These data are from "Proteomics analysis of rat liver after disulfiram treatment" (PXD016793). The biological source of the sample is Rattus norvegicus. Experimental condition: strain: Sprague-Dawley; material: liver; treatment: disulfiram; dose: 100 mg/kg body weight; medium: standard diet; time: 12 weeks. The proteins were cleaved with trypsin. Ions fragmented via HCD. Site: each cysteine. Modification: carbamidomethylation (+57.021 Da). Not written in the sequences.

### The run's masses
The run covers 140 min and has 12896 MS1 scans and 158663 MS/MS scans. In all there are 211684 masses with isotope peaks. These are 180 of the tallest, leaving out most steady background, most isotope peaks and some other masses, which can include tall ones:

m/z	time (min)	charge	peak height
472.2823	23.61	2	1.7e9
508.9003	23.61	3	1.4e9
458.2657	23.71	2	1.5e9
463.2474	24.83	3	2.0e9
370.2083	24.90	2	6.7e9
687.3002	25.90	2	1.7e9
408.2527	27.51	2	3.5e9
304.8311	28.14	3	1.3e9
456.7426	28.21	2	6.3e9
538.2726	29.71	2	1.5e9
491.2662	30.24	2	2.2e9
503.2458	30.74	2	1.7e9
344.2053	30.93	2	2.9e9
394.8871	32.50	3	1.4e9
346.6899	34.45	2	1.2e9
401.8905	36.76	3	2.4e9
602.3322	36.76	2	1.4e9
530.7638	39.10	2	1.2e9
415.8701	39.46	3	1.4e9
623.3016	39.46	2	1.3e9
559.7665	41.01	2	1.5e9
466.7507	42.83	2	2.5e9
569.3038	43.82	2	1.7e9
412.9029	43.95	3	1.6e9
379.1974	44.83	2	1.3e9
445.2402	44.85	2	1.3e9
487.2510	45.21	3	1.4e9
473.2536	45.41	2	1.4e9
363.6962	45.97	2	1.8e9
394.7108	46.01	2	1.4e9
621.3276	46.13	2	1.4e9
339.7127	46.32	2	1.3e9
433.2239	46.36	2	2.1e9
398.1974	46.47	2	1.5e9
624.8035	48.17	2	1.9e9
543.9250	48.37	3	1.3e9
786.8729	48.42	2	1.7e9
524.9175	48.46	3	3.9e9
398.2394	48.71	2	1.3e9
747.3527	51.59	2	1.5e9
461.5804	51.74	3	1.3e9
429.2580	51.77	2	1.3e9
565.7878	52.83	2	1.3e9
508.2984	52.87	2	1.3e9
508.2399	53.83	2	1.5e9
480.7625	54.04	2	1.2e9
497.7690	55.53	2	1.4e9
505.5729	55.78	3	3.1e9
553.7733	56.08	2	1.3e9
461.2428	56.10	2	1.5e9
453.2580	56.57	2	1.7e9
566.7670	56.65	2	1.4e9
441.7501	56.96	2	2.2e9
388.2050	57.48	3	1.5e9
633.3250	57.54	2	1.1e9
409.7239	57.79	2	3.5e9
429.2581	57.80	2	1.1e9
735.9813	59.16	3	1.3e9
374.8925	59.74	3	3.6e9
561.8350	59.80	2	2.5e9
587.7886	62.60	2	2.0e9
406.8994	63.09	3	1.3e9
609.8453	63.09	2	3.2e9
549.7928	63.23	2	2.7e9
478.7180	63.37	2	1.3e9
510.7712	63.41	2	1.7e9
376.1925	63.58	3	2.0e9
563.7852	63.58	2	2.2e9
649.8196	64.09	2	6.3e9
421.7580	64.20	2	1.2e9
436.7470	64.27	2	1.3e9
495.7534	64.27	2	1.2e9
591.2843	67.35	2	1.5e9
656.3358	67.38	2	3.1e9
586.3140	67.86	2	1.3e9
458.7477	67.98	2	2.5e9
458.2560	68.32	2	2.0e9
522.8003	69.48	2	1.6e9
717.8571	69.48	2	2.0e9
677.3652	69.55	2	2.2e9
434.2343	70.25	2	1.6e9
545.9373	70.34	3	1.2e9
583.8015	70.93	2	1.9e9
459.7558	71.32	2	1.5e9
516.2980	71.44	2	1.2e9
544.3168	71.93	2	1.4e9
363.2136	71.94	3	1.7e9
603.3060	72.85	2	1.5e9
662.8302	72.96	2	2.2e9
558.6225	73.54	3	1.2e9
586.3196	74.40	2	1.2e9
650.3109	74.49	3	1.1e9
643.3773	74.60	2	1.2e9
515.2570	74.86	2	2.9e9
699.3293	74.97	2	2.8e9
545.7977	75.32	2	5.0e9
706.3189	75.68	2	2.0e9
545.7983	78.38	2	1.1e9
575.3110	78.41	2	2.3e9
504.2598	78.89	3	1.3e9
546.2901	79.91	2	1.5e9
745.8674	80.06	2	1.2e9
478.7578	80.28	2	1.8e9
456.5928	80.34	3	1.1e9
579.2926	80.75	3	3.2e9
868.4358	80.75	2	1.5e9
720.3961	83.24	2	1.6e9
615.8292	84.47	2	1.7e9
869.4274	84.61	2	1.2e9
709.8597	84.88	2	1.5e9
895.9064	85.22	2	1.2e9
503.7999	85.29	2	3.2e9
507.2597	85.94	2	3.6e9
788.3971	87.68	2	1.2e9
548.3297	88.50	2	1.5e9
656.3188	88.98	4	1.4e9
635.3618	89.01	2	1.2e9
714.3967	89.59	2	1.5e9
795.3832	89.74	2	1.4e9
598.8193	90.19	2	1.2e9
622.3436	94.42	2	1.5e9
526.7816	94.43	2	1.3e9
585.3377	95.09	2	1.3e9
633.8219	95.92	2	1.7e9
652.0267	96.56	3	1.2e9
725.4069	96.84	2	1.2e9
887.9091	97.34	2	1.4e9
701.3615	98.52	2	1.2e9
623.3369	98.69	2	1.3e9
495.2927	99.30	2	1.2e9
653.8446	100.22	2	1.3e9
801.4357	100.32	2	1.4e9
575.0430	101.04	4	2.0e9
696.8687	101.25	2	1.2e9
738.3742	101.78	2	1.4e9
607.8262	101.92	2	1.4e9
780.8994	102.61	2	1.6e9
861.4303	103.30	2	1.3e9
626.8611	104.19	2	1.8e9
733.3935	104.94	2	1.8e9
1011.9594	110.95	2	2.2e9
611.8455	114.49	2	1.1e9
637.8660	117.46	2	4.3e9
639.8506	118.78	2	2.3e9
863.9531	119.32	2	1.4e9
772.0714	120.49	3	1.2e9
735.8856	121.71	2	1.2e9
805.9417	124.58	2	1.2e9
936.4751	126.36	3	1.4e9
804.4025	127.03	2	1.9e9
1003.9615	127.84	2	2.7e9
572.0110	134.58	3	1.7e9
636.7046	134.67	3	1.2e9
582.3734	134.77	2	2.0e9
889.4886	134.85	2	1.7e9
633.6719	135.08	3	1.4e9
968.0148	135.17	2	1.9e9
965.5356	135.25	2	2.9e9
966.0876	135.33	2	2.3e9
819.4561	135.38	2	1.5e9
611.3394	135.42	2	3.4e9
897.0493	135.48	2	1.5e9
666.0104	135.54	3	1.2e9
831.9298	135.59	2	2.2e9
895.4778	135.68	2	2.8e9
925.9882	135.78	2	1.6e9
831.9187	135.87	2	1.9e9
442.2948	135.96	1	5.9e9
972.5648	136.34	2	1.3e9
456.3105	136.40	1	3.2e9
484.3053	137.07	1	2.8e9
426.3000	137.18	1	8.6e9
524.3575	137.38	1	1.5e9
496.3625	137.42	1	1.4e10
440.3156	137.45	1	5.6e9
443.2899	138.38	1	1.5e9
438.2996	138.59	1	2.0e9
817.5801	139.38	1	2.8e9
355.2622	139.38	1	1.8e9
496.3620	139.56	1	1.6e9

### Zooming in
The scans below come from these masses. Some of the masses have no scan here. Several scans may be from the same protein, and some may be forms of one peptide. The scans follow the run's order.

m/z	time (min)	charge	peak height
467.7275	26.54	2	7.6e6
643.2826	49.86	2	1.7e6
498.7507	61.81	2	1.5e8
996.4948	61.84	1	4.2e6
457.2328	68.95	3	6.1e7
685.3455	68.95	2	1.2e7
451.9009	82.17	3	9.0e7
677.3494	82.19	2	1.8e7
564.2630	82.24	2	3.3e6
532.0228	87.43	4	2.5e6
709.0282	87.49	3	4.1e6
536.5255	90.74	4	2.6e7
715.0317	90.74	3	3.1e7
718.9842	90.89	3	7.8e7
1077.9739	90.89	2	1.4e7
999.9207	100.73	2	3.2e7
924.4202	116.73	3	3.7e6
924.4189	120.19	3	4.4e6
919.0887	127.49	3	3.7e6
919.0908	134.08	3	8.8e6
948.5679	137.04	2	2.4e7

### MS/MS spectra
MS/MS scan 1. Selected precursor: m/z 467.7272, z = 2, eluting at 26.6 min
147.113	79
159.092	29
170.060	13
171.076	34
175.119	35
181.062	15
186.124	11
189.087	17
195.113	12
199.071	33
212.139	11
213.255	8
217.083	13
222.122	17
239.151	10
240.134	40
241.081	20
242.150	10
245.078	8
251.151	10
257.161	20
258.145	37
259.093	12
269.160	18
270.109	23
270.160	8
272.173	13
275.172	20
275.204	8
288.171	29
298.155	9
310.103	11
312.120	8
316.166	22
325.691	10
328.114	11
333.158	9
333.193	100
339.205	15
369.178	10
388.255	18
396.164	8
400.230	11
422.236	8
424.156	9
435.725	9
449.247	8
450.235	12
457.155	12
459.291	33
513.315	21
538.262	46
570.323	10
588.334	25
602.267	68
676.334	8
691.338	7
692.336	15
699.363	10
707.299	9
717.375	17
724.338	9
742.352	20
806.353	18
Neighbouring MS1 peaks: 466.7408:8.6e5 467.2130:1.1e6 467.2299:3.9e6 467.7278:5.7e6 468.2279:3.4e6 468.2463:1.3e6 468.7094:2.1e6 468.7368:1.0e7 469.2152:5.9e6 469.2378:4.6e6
Peak assignments: 147.113 y1 | 189.087 a2 | 199.071 b2-H2O | 217.083 b2 | 257.161 y2-H2O | 258.145 y2-NH3 | 275.172 y2 | 328.114 b3-H2O | 388.255 y3 | 457.155 b4-H2O | 459.291 y4 | 570.323 y5-H2O | 588.334 y5 | 699.363 y6-H2O | 717.375 y6
First choice: ESEEALQK with an M+1 precursor
Conf.: 90%
Could also be: KGM(ox)PGDWK 5%

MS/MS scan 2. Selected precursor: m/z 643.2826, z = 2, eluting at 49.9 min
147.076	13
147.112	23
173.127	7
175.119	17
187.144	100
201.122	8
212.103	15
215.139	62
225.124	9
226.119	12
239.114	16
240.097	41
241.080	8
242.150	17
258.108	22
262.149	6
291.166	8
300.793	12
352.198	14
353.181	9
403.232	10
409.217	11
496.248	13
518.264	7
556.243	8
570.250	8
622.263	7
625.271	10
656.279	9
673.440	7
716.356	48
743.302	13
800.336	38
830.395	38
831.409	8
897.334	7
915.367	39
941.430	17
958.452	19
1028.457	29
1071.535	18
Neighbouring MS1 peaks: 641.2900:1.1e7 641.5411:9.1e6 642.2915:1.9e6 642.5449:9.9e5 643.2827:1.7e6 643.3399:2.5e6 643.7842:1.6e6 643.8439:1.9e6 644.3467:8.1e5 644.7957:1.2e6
Peak assignments: 175.119 y1 | 240.097 b2-H2O | 241.080 b2-NH3 | 258.108 b2 | 262.149 y2 | 353.181 b3-H2O | 409.217 y3 | 496.248 y4 | 570.250 y10-NH3++ | 656.279 y5 | 743.302 y6 | 800.336 y7 | 897.334 y8-H2O | 915.367 y8 | 1028.457 y9
First choice: EQLDGSCSFSR
Conf.: 90%
Protein: Cap binding complex dependent translation initiation factor (Ctif, D3ZD47)

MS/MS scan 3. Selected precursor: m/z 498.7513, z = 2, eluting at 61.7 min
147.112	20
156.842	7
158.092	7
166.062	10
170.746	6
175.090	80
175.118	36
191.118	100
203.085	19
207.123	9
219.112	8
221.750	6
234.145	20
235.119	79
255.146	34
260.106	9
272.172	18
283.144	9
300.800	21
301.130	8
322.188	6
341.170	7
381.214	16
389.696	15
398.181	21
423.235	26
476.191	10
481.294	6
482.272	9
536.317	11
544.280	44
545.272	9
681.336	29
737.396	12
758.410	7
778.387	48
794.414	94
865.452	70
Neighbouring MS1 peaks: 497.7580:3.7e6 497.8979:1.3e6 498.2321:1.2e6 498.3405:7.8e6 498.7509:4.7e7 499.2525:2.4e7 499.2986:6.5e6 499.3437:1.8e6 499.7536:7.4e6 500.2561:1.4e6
Peak assignments: 158.092 y1-NH3 | 175.090 a2 | 175.118 y1 | 203.085 b2 | 260.106 b3 | 322.188 y2 | 423.235 y3 | 536.317 y4 | 737.396 y6 | 794.414 y7 | 865.452 y8
First choice: MAGSNITFR
Conf.: 99%
Protein: Sulfotransferase 1C1 (Sult1c1, P50237)

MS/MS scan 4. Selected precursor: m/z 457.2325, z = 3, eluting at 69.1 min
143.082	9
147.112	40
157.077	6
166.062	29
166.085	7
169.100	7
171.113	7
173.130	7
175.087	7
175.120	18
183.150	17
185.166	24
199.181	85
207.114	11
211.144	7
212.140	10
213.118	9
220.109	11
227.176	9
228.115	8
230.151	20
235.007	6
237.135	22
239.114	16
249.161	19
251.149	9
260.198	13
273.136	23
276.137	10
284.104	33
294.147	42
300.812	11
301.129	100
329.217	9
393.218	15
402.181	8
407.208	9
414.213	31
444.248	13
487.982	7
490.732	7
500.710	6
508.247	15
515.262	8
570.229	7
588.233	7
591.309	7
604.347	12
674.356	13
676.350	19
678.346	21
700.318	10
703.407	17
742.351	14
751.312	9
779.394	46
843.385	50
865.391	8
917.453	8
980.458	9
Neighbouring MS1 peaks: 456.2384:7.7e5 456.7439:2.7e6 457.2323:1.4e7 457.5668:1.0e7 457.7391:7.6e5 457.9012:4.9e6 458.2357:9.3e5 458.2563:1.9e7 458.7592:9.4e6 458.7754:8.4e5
Peak assignments: 147.112 y1 | 199.181 a2 | 227.176 b2 | 230.151 y2-CH4SO | 276.137 y2-H2O | 294.147 y2 | 329.217 y3-CH4SO | 393.218 y3 | 402.181 int(YHT) | 414.213 int(IYH) | 444.248 y4-CH4SO | 490.732 y8++ | 508.247 y4 | 515.262 int(IYHT) | 678.346 y6-CH4SO | 742.351 y6 | 779.394 y7-CH4SO | 843.385 y7 | 980.458 y8
First choice: IIYHTSFDVM(ox)K
Conf.: 99%
Protein: Sulfotransferase 1C1 (Sult1c1, P50237)

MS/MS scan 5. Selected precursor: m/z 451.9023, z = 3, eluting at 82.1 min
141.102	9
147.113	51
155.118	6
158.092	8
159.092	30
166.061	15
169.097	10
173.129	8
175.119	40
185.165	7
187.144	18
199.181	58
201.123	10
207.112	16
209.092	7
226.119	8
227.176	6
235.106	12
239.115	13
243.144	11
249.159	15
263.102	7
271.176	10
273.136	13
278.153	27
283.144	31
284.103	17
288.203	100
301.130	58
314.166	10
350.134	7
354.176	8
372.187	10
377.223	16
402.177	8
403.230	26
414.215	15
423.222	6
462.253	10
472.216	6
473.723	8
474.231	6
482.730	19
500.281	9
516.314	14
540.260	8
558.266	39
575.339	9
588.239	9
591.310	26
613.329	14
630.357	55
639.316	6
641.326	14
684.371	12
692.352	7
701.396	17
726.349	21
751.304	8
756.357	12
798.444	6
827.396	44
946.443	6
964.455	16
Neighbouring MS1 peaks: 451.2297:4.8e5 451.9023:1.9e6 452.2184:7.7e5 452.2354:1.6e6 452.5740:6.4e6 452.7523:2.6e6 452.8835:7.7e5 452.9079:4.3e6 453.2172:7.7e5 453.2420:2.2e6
Compared with scan 4, this peptide measures about 15.99 Da lighter. Recurring here: scan 4's b2 and y1. Moved by the same mass: scan 4's y2 to 278.153, y3 to 377.223, y6 to 726.349, y7 to 827.396, y8 to 964.455.
Peak assignments: 147.113 y1 | 199.181 a2 | 227.176 b2 | 278.153 y2 | 350.134 int(SFD) | 377.223 y3 | 402.177 int(YHT) | 414.215 int(IYH) | 473.723 y8-H2O++ | 482.730 y8++ | 639.316 y5 | 726.349 y6 | 827.396 y7 | 946.443 y8-H2O | 964.455 y8
First choice: IIYHTSFDVMK
Conf.: 99%
Protein: Sulfotransferase 1C1 (Sult1c1, P50237)

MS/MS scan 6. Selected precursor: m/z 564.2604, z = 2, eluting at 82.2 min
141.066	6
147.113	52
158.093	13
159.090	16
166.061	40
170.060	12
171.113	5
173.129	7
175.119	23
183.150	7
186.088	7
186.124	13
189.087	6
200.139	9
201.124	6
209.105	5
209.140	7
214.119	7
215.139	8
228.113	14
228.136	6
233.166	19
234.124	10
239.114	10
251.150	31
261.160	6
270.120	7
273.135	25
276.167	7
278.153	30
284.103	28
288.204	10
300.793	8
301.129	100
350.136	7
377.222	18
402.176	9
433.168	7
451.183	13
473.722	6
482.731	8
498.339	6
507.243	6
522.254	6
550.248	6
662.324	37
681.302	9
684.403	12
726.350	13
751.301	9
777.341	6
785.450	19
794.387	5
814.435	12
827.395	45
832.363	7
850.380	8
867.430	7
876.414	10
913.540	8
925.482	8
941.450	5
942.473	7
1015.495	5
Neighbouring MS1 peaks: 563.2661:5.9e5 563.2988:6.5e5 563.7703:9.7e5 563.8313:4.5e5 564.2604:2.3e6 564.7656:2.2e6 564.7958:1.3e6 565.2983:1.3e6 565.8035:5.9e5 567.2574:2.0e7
Relative to scan 5, the neutral mass is about 226.18 Da lighter. Recurring here: scan 5's y1, y2, y3, y6, y7 and y8++.
Peak assignments: 147.113 y1 | 273.135 a2 | 278.153 y2 | 301.129 b2 | 350.136 int(SFD) | 377.222 y3 | 402.176 b3 | 451.183 int(TSFD) | 473.722 y8-H2O++ | 482.731 y8++ | 726.350 y6 | 751.301 b6 | 827.395 y7 | 832.363 b7-H2O | 850.380 b7
First choice: YHTSFDVMK
Conf.: 99%
Protein: Sulfotransferase 1C1 (Sult1c1, P50237)

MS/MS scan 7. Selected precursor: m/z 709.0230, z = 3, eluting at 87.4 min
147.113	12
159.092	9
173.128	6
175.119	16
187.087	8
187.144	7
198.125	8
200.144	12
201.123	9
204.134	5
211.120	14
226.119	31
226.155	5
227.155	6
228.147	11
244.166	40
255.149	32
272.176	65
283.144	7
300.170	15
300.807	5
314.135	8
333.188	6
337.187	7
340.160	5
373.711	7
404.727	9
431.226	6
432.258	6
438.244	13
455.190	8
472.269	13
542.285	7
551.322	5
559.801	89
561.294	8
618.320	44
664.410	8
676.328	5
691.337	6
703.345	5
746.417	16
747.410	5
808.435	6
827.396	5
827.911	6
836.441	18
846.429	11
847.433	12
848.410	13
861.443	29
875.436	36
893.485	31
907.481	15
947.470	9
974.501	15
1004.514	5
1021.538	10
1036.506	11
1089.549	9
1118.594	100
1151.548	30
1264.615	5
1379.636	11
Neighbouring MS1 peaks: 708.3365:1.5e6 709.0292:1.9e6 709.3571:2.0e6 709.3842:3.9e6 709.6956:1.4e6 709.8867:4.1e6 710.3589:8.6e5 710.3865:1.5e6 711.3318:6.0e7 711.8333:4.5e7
Peak assignments: 175.119 y1 | 211.120 b2-NH3 | 228.147 b2 | 333.188 y3 | 373.711 y7++ | 431.226 y8++ | 432.258 y4 | 472.269 b4 | 561.294 y5 | 618.320 y6 | 703.345 precursor-NH3+++ | 746.417 y7 | 827.396 y16++ | 836.441 b8 | 861.443 y8 | 907.481 b9 | 1036.506 b10 | 1089.549 y10 | 1151.548 b11 | 1264.615 b12 | 1379.636 b13
First choice: ARPFPD(-h2o)GLAEDIDKGEVSAR
Conf.: 85%
Protein: Elongation factor 2 (Eef2, P05197)

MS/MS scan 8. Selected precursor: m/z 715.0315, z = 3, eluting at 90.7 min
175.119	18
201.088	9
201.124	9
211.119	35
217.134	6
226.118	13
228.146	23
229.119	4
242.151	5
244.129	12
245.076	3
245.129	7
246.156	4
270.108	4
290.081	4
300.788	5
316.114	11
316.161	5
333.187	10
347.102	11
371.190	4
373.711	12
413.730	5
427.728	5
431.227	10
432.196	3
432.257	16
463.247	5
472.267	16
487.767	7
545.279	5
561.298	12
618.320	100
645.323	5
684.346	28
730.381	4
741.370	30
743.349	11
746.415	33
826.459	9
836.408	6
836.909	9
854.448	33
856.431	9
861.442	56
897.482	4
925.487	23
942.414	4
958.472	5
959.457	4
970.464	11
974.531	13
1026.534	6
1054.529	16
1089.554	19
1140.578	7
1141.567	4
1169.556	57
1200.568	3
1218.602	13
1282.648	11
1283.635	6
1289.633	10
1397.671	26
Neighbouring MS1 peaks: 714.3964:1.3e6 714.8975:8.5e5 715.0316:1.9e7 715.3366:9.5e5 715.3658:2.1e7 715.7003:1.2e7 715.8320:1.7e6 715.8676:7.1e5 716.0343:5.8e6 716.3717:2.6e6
Compared with scan 7, this peptide measures about 18.03 Da heavier. Shared peaks include scan 7's y4, y5, y6, y7, y7++, y8, y8++ and y10. Shifted by that mass: scan 7's b8 to 854.448, b9 to 925.487, b10 to 1054.529, b11 to 1169.556, b12 to 1282.648.
Peak assignments: 175.119 y1 | 201.088 int(AE) | 201.124 int(DI-CO) | 211.119 b2-NH3 | 217.134 int(PF-CO) | 228.146 b2 | 229.119 int(DI) | 242.151 int(GLA) | 244.129 int(DK) | 245.076 int(ED) | 245.129 int(PF) | 246.156 y2 | 270.108 int(PDG) | 316.114 int(AED) | 316.161 y3-NH3 | 333.187 y3 | 371.190 b7++ | 373.711 y7++ | 427.728 b8++ | 431.227 y8++ | 432.257 y4 | 463.247 b9++ | 472.267 b4 | 487.767 y9++ | 545.279 y10++ | 561.298 y5 | 618.320 y6 | 645.323 y12++ | 684.346 b6 | 730.381 y14++ | 741.370 b7 | 746.415 y7 | 826.459 a8 | 836.408 y16++ | 836.909 y16++ isotope | 854.448 b8 | 861.442 y8 | 925.487 b9 | 958.472 y18++ | 974.531 y9 | 1026.534 a10 | 1054.529 b10 | 1089.554 y10 | 1141.567 a11 | 1169.556 b11 | 1218.602 y11 | 1282.648 b12 | 1289.633 y12 | 1397.671 b13
First choice: ARPFPDGLAEDIDKGEVSAR
Conf.: 99%
Protein: Elongation factor 2 (Eef2, P05197)

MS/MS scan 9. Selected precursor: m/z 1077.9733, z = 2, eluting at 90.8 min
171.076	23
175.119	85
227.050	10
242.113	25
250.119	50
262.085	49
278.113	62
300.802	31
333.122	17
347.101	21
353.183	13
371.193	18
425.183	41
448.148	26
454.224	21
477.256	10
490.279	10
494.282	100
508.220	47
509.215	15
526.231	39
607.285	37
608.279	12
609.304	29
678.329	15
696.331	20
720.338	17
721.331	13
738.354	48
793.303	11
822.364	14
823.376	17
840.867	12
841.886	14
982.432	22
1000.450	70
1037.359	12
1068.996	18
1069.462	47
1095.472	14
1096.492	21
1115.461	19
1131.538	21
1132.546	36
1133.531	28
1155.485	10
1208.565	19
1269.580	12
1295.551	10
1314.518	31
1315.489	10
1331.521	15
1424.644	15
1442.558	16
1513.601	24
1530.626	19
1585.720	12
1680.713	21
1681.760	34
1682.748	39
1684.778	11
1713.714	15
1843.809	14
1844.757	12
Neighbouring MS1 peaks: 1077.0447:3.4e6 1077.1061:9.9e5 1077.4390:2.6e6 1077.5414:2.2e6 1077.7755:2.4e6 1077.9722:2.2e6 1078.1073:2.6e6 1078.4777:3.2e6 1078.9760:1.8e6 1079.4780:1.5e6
Peak assignments: 175.119 y1 | 250.119 a2 | 278.113 b2 | 425.183 b3 | 477.256 y3-NH3 | 494.282 y3 | 508.220 b4-H2O | 526.231 b4 | 607.285 b5-H2O | 608.279 b5-NH3 | 609.304 y4 | 678.329 b6-H2O | 696.331 b6 | 720.338 y5-H2O | 721.331 y5-NH3 | 738.354 y5 | 982.432 y7-H2O | 1000.450 y7 | 1069.462 precursor-NH3++ | 1115.461 y8 | 1155.485 b10 | 1314.518 y10-NH3 | 1442.558 y11-NH3 | 1513.601 y12-NH3 | 1530.626 y12 | 1713.714 y14-NH3
First choice: NYFTVAQSEDFDEDYRR
Conf.: 99%
Protein: Sulfotransferase 1C1 (Sult1c1, P50237)

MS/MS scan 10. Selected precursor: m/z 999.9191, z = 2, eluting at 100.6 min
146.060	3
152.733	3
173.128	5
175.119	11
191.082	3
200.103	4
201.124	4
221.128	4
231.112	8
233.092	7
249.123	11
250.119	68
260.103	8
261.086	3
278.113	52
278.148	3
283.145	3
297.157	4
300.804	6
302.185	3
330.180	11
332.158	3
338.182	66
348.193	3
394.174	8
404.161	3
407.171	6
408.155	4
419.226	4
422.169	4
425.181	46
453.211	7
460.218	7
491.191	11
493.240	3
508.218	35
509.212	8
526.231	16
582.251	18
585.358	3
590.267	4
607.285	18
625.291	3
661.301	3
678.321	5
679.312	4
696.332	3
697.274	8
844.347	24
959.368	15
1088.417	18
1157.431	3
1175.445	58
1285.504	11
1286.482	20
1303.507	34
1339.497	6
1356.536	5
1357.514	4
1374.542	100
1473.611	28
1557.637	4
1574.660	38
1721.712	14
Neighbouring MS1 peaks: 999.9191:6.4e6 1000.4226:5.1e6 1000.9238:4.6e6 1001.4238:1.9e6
Against scan 9, the neutral mass is about 156.11 Da lighter. The peaks in common include that scan's b2, b3, b4, b6 and y1. Moved by the same mass: scan 9's y3 to 338.182 (y2 here), y5 to 582.251 (y4 here), y7 to 844.347 (y6 here), y8 to 959.368 (y7 here), y12 to 1374.542 (y11 here).
Peak assignments: 173.128 int(TV-CO) | 175.119 y1 | 200.103 int(AQ) | 201.124 int(TV) | 221.128 int(FT-CO) | 231.112 int(FT-H2O) | 249.123 int(FT) | 250.119 a2 | 260.103 b2-H2O | 261.086 b2-NH3 | 278.113 b2 | 330.180 int(FTV-H2O) | 338.182 y2 | 348.193 int(FTV) | 407.171 b3-H2O | 408.155 b3-NH3 | 419.226 int(FTVA) | 425.181 b3 | 453.211 y3 | 508.218 b4-H2O | 526.231 b4 | 582.251 y4 | 607.285 b5-H2O | 678.321 b6-H2O | 679.312 b6-NH3 | 696.332 b6 | 697.274 y5 | 844.347 y6 | 959.368 y7 | 1088.417 y8 | 1157.431 y9-H2O | 1175.445 y9 | 1285.504 y10-H2O | 1286.482 y10-NH3 | 1303.507 y10 | 1356.536 y11-H2O | 1357.514 y11-NH3 | 1374.542 y11 | 1473.611 y12 | 1557.637 y13-NH3 | 1574.660 y13 | 1721.712 y14
First choice: NYFTVAQSEDFDEDYR
Conf.: 99%
Protein: Sulfotransferase 1C1 (Sult1c1, P50237)

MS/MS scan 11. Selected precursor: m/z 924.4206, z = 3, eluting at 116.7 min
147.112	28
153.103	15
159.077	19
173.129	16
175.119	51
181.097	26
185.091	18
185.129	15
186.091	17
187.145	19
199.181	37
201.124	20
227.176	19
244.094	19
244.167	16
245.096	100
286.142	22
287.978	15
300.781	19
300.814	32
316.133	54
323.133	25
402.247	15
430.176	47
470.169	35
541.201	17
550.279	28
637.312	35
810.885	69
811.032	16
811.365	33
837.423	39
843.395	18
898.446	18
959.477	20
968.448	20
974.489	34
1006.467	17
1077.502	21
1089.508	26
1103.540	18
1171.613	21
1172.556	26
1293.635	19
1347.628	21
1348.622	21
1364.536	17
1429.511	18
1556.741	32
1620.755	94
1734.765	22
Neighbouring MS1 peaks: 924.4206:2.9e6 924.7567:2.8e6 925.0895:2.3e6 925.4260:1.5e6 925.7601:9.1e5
Peak assignments: 175.119 y1 | 244.094 b2 | 316.133 int(PM(ox)A) | 323.133 b3-H2O | 430.176 int(NPM(ox)A) | 470.169 b4-H2O | 541.201 b5-H2O | 550.279 y4 | 637.312 y5 | 810.885 y14++ | 837.423 y7 | 843.395 y22+++ | 959.477 y17-H2O++ | 974.489 y8 | 1089.508 y9 | 1172.556 y10-CH4SO | 1620.755 y14
First choice: ENPM(ox)ANYTTLPSSIM(ox)DHSISPFMR
Conf.: 90%
Protein: Sulfotransferase 1C1 (Sult1c1, P50237)

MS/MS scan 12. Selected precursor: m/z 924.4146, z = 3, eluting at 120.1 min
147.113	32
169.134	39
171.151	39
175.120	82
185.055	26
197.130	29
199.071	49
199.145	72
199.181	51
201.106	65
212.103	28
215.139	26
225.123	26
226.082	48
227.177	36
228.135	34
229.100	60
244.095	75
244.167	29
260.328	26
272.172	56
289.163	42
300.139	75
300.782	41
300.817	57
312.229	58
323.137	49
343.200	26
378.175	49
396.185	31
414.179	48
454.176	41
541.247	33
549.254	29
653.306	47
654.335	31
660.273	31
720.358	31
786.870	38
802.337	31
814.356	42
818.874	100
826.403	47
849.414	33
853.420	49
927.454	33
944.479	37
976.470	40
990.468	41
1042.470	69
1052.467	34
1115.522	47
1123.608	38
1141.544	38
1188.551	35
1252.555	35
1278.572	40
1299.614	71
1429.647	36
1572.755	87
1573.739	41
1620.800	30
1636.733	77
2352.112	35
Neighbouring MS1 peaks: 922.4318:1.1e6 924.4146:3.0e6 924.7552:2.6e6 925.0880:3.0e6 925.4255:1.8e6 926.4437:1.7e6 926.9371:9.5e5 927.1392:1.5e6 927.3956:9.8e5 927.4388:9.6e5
Peak assignments: 175.120 y1 | 226.082 b2-H2O | 244.095 b2 | 300.139 int(PMA) | 323.137 b3-H2O | 414.179 int(NPMA) | 454.176 b4-H2O | 549.254 y4-NH3 | 653.306 y5 | 786.870 y14-CH4SO++ | 818.874 y14++ | 853.420 y7 | 976.470 y17++ | 990.468 y8 | 1141.544 y20-H2O++ | 1188.551 y10-CH4SO | 1252.555 y10 | 1636.733 y14
First choice: ENPMANYTTLPSSIM(ox)DHSISPFM(ox)R
Conf.: 35%
Protein: Sulfotransferase 1C1 (Sult1c1, P50237), if the peptide is right

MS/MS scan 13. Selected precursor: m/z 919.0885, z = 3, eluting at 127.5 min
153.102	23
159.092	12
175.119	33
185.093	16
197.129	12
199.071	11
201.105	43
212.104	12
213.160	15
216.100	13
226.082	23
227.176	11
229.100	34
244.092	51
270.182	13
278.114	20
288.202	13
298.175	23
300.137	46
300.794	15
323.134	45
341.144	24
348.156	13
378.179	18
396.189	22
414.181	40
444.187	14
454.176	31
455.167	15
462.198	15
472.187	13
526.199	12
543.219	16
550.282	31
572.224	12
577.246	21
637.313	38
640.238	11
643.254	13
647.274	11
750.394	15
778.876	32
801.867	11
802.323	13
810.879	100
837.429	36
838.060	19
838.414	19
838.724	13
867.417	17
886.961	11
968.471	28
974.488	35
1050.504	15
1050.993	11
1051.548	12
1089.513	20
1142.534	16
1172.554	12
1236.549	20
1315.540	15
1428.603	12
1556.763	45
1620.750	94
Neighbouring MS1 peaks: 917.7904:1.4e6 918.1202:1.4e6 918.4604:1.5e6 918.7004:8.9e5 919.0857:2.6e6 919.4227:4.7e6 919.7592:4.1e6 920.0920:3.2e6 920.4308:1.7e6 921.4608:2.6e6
Against scan 11, the neutral mass is about 16.00 Da lighter. The peaks in common include scan 11's y1, y4, y5, y7, y8, y9, y14 and y14++. Shifted by that mass, divided by the ion's charge: that scan's y22+++ to 838.060.
Peak assignments: 175.119 y1 | 185.093 int(PS) | 201.105 int(PM-CO) | 212.104 int(NP) | 216.100 a2 | 226.082 b2-H2O | 229.100 int(PM) | 244.092 b2 | 278.114 int(NY) | 298.175 int(LPS) | 300.137 int(PMA) | 323.134 b3-H2O | 341.144 b3 | 348.156 int(SIM(ox)) | 414.181 int(NPMA) | 444.187 a4 | 454.176 b4-H2O | 472.187 b4 | 526.199 b5-NH3 | 543.219 b5 | 550.282 y4 | 577.246 int(PMANY) | 637.313 y5 | 640.238 b6-NH3 | 647.274 int(PSSIM(ox)D) | 750.394 y6 | 778.876 y14-CH4SO++ | 801.867 y14-H2O++ | 802.323 b7-H2O | 810.879 y14++ | 837.429 y7 | 838.060 y22+++ | 867.417 y15++ | 968.471 y17++ | 974.488 y8 | 1089.513 y9 | 1142.534 y20++ | 1172.554 y10-CH4SO | 1236.549 y10 | 1620.750 y14
First choice: ENPMANYTTLPSSIM(ox)DHSISPFMR
Conf.: 99%
Protein: Sulfotransferase 1C1 (Sult1c1, P50237)

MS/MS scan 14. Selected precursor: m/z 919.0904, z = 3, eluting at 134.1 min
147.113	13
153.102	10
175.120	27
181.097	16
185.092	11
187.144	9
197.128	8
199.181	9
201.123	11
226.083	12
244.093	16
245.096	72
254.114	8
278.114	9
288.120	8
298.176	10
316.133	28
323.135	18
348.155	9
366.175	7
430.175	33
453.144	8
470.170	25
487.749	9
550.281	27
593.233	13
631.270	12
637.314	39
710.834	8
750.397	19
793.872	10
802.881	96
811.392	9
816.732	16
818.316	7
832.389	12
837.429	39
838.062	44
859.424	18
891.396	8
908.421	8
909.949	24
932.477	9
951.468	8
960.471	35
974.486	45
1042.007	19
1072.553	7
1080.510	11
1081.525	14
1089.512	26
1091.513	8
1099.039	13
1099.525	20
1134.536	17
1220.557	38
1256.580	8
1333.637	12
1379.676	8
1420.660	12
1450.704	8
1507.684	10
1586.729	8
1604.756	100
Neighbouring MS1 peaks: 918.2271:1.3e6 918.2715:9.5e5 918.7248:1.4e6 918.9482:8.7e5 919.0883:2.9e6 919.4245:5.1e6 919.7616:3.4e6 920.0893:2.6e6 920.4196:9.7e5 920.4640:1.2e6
The same precursor as scan 13, but 7 min later. A modification may sit on another residue here, which would move the fragments between the two sites. Recurring here: scan 13's y1, y4, y5, y6, y7, y8, y9 and y22+++.
Peak assignments: 175.120 y1 | 185.092 int(PS) | 201.123 int(SI) | 226.083 b2-H2O | 244.093 b2 | 245.096 int(PM(ox)) | 278.114 int(NY) | 298.176 int(LPS) | 316.133 int(PM(ox)A) | 323.135 b3-H2O | 430.175 int(NPM(ox)A) | 470.170 b4-H2O | 487.749 y8++ | 550.281 y4 | 637.314 y5 | 710.834 y12++ | 750.397 y6 | 793.872 y14-H2O++ | 802.881 y14++ | 818.316 b7-H2O | 837.429 y7 | 838.062 y22+++ | 859.424 y15++ | 909.949 y16++ | 951.468 y17-H2O++ | 960.471 y17++ | 974.486 y8 | 1042.007 y18++ | 1089.512 y9 | 1134.536 y20++ | 1220.557 y10 | 1256.580 y22++ | 1333.637 y11 | 1420.660 y12 | 1586.729 y14-H2O | 1604.756 y14
First choice: ENPM(ox)ANYTTLPSSIMDHSISPFMR
Conf.: 99%
Protein: Sulfotransferase 1C1 (Sult1c1, P50237)

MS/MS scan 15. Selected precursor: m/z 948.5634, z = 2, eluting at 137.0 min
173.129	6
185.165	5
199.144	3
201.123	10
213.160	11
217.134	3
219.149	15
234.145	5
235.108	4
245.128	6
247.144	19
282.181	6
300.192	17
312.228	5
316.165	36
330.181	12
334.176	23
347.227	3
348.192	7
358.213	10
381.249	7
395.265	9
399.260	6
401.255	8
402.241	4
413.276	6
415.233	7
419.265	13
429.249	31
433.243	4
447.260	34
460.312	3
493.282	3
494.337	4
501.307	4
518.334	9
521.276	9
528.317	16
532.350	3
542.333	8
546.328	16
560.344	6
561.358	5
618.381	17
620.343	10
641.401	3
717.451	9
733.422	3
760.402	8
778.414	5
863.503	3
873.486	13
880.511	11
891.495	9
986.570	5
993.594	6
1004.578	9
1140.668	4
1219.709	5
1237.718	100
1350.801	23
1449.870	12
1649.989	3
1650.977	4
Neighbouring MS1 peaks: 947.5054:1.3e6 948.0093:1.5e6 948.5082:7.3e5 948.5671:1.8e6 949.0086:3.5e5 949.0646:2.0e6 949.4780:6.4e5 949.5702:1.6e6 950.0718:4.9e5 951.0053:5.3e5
Peak assignments: 173.129 int(SI-CO) | 185.165 int(IV-CO) | 201.123 int(SI) | 213.160 int(IV) | 217.134 int(PF-CO) | 219.149 a2 | 234.145 y2 | 235.108 int(FS) | 245.128 int(PF) | 247.144 b2 | 282.181 int(SIV-H2O) | 300.192 int(SIV) | 316.165 b3-H2O | 330.181 int(FSI-H2O) | 334.176 b3 | 347.227 y3 | 348.192 int(FSI) | 358.213 int(IPF) | 413.276 int(SIVI) | 419.265 a4 | 429.249 b4-H2O | 433.243 int(LYVG) | 447.260 b4 | 460.312 y4 | 518.334 a5 | 521.276 int(PFLY) | 528.317 b5-H2O | 546.328 b5 | 561.358 y5 | 618.381 y6 | 620.343 int(PFLYV) | 641.401 b6-H2O | 717.451 y7 | 880.511 y8 | 993.594 y9 | 1140.668 y10 | 1219.709 y11-H2O | 1237.718 y11 | 1350.801 y12 | 1449.870 y13 | 1649.989 y15
First choice: VFSIVIPFLYVGTLISK
Conf.: 99%
Protein: Essential MCU regulator, mitochondrial (Smdt1, A6HT67)

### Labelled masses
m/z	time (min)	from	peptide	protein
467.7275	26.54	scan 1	ESEEALQK with an M+1 precursor	-
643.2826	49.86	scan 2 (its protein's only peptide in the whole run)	EQLDGSCSFSR	Ctif (rests on one peptide)
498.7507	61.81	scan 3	MAGSNITFR	Sult1c1
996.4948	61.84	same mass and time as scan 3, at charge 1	MAGSNITFR	Sult1c1
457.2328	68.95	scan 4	IIYHTSFDVM(ox)K	Sult1c1
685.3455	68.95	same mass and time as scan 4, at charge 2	IIYHTSFDVM(ox)K	Sult1c1
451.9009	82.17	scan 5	IIYHTSFDVMK	Sult1c1
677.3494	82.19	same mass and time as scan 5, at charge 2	IIYHTSFDVMK	Sult1c1
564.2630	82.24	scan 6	YHTSFDVMK	Sult1c1
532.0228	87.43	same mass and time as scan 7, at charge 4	ARPFPD(-h2o)GLAEDIDKGEVSAR	Eef2
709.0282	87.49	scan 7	ARPFPD(-h2o)GLAEDIDKGEVSAR	Eef2
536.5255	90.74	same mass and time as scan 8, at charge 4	ARPFPDGLAEDIDKGEVSAR	Eef2
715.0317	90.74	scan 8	ARPFPDGLAEDIDKGEVSAR	Eef2
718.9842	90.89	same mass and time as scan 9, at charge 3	NYFTVAQSEDFDEDYRR	Sult1c1
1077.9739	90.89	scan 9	NYFTVAQSEDFDEDYRR	Sult1c1
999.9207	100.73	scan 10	NYFTVAQSEDFDEDYR	Sult1c1
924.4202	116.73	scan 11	ENPM(ox)ANYTTLPSSIM(ox)DHSISPFMR	Sult1c1
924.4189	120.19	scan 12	ENPMANYTTLPSSIM(ox)DHSISPFM(ox)R (only a guess)	Sult1c1, if the peptide is right
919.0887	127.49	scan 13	ENPMANYTTLPSSIM(ox)DHSISPFMR	Sult1c1
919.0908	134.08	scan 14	ENPM(ox)ANYTTLPSSIMDHSISPFMR	Sult1c1
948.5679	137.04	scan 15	VFSIVIPFLYVGTLISK	Smdt1

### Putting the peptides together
- Scans 3, 4, 5, 6, 9, 10, 11, 13 and 14: 6 peptides of Sulfotransferase 1C1 (Sult1c1, P50237). These scans cover residues 232-266, 275-291 and 293-301 of its 304 residues. Scan 12 may belong here too.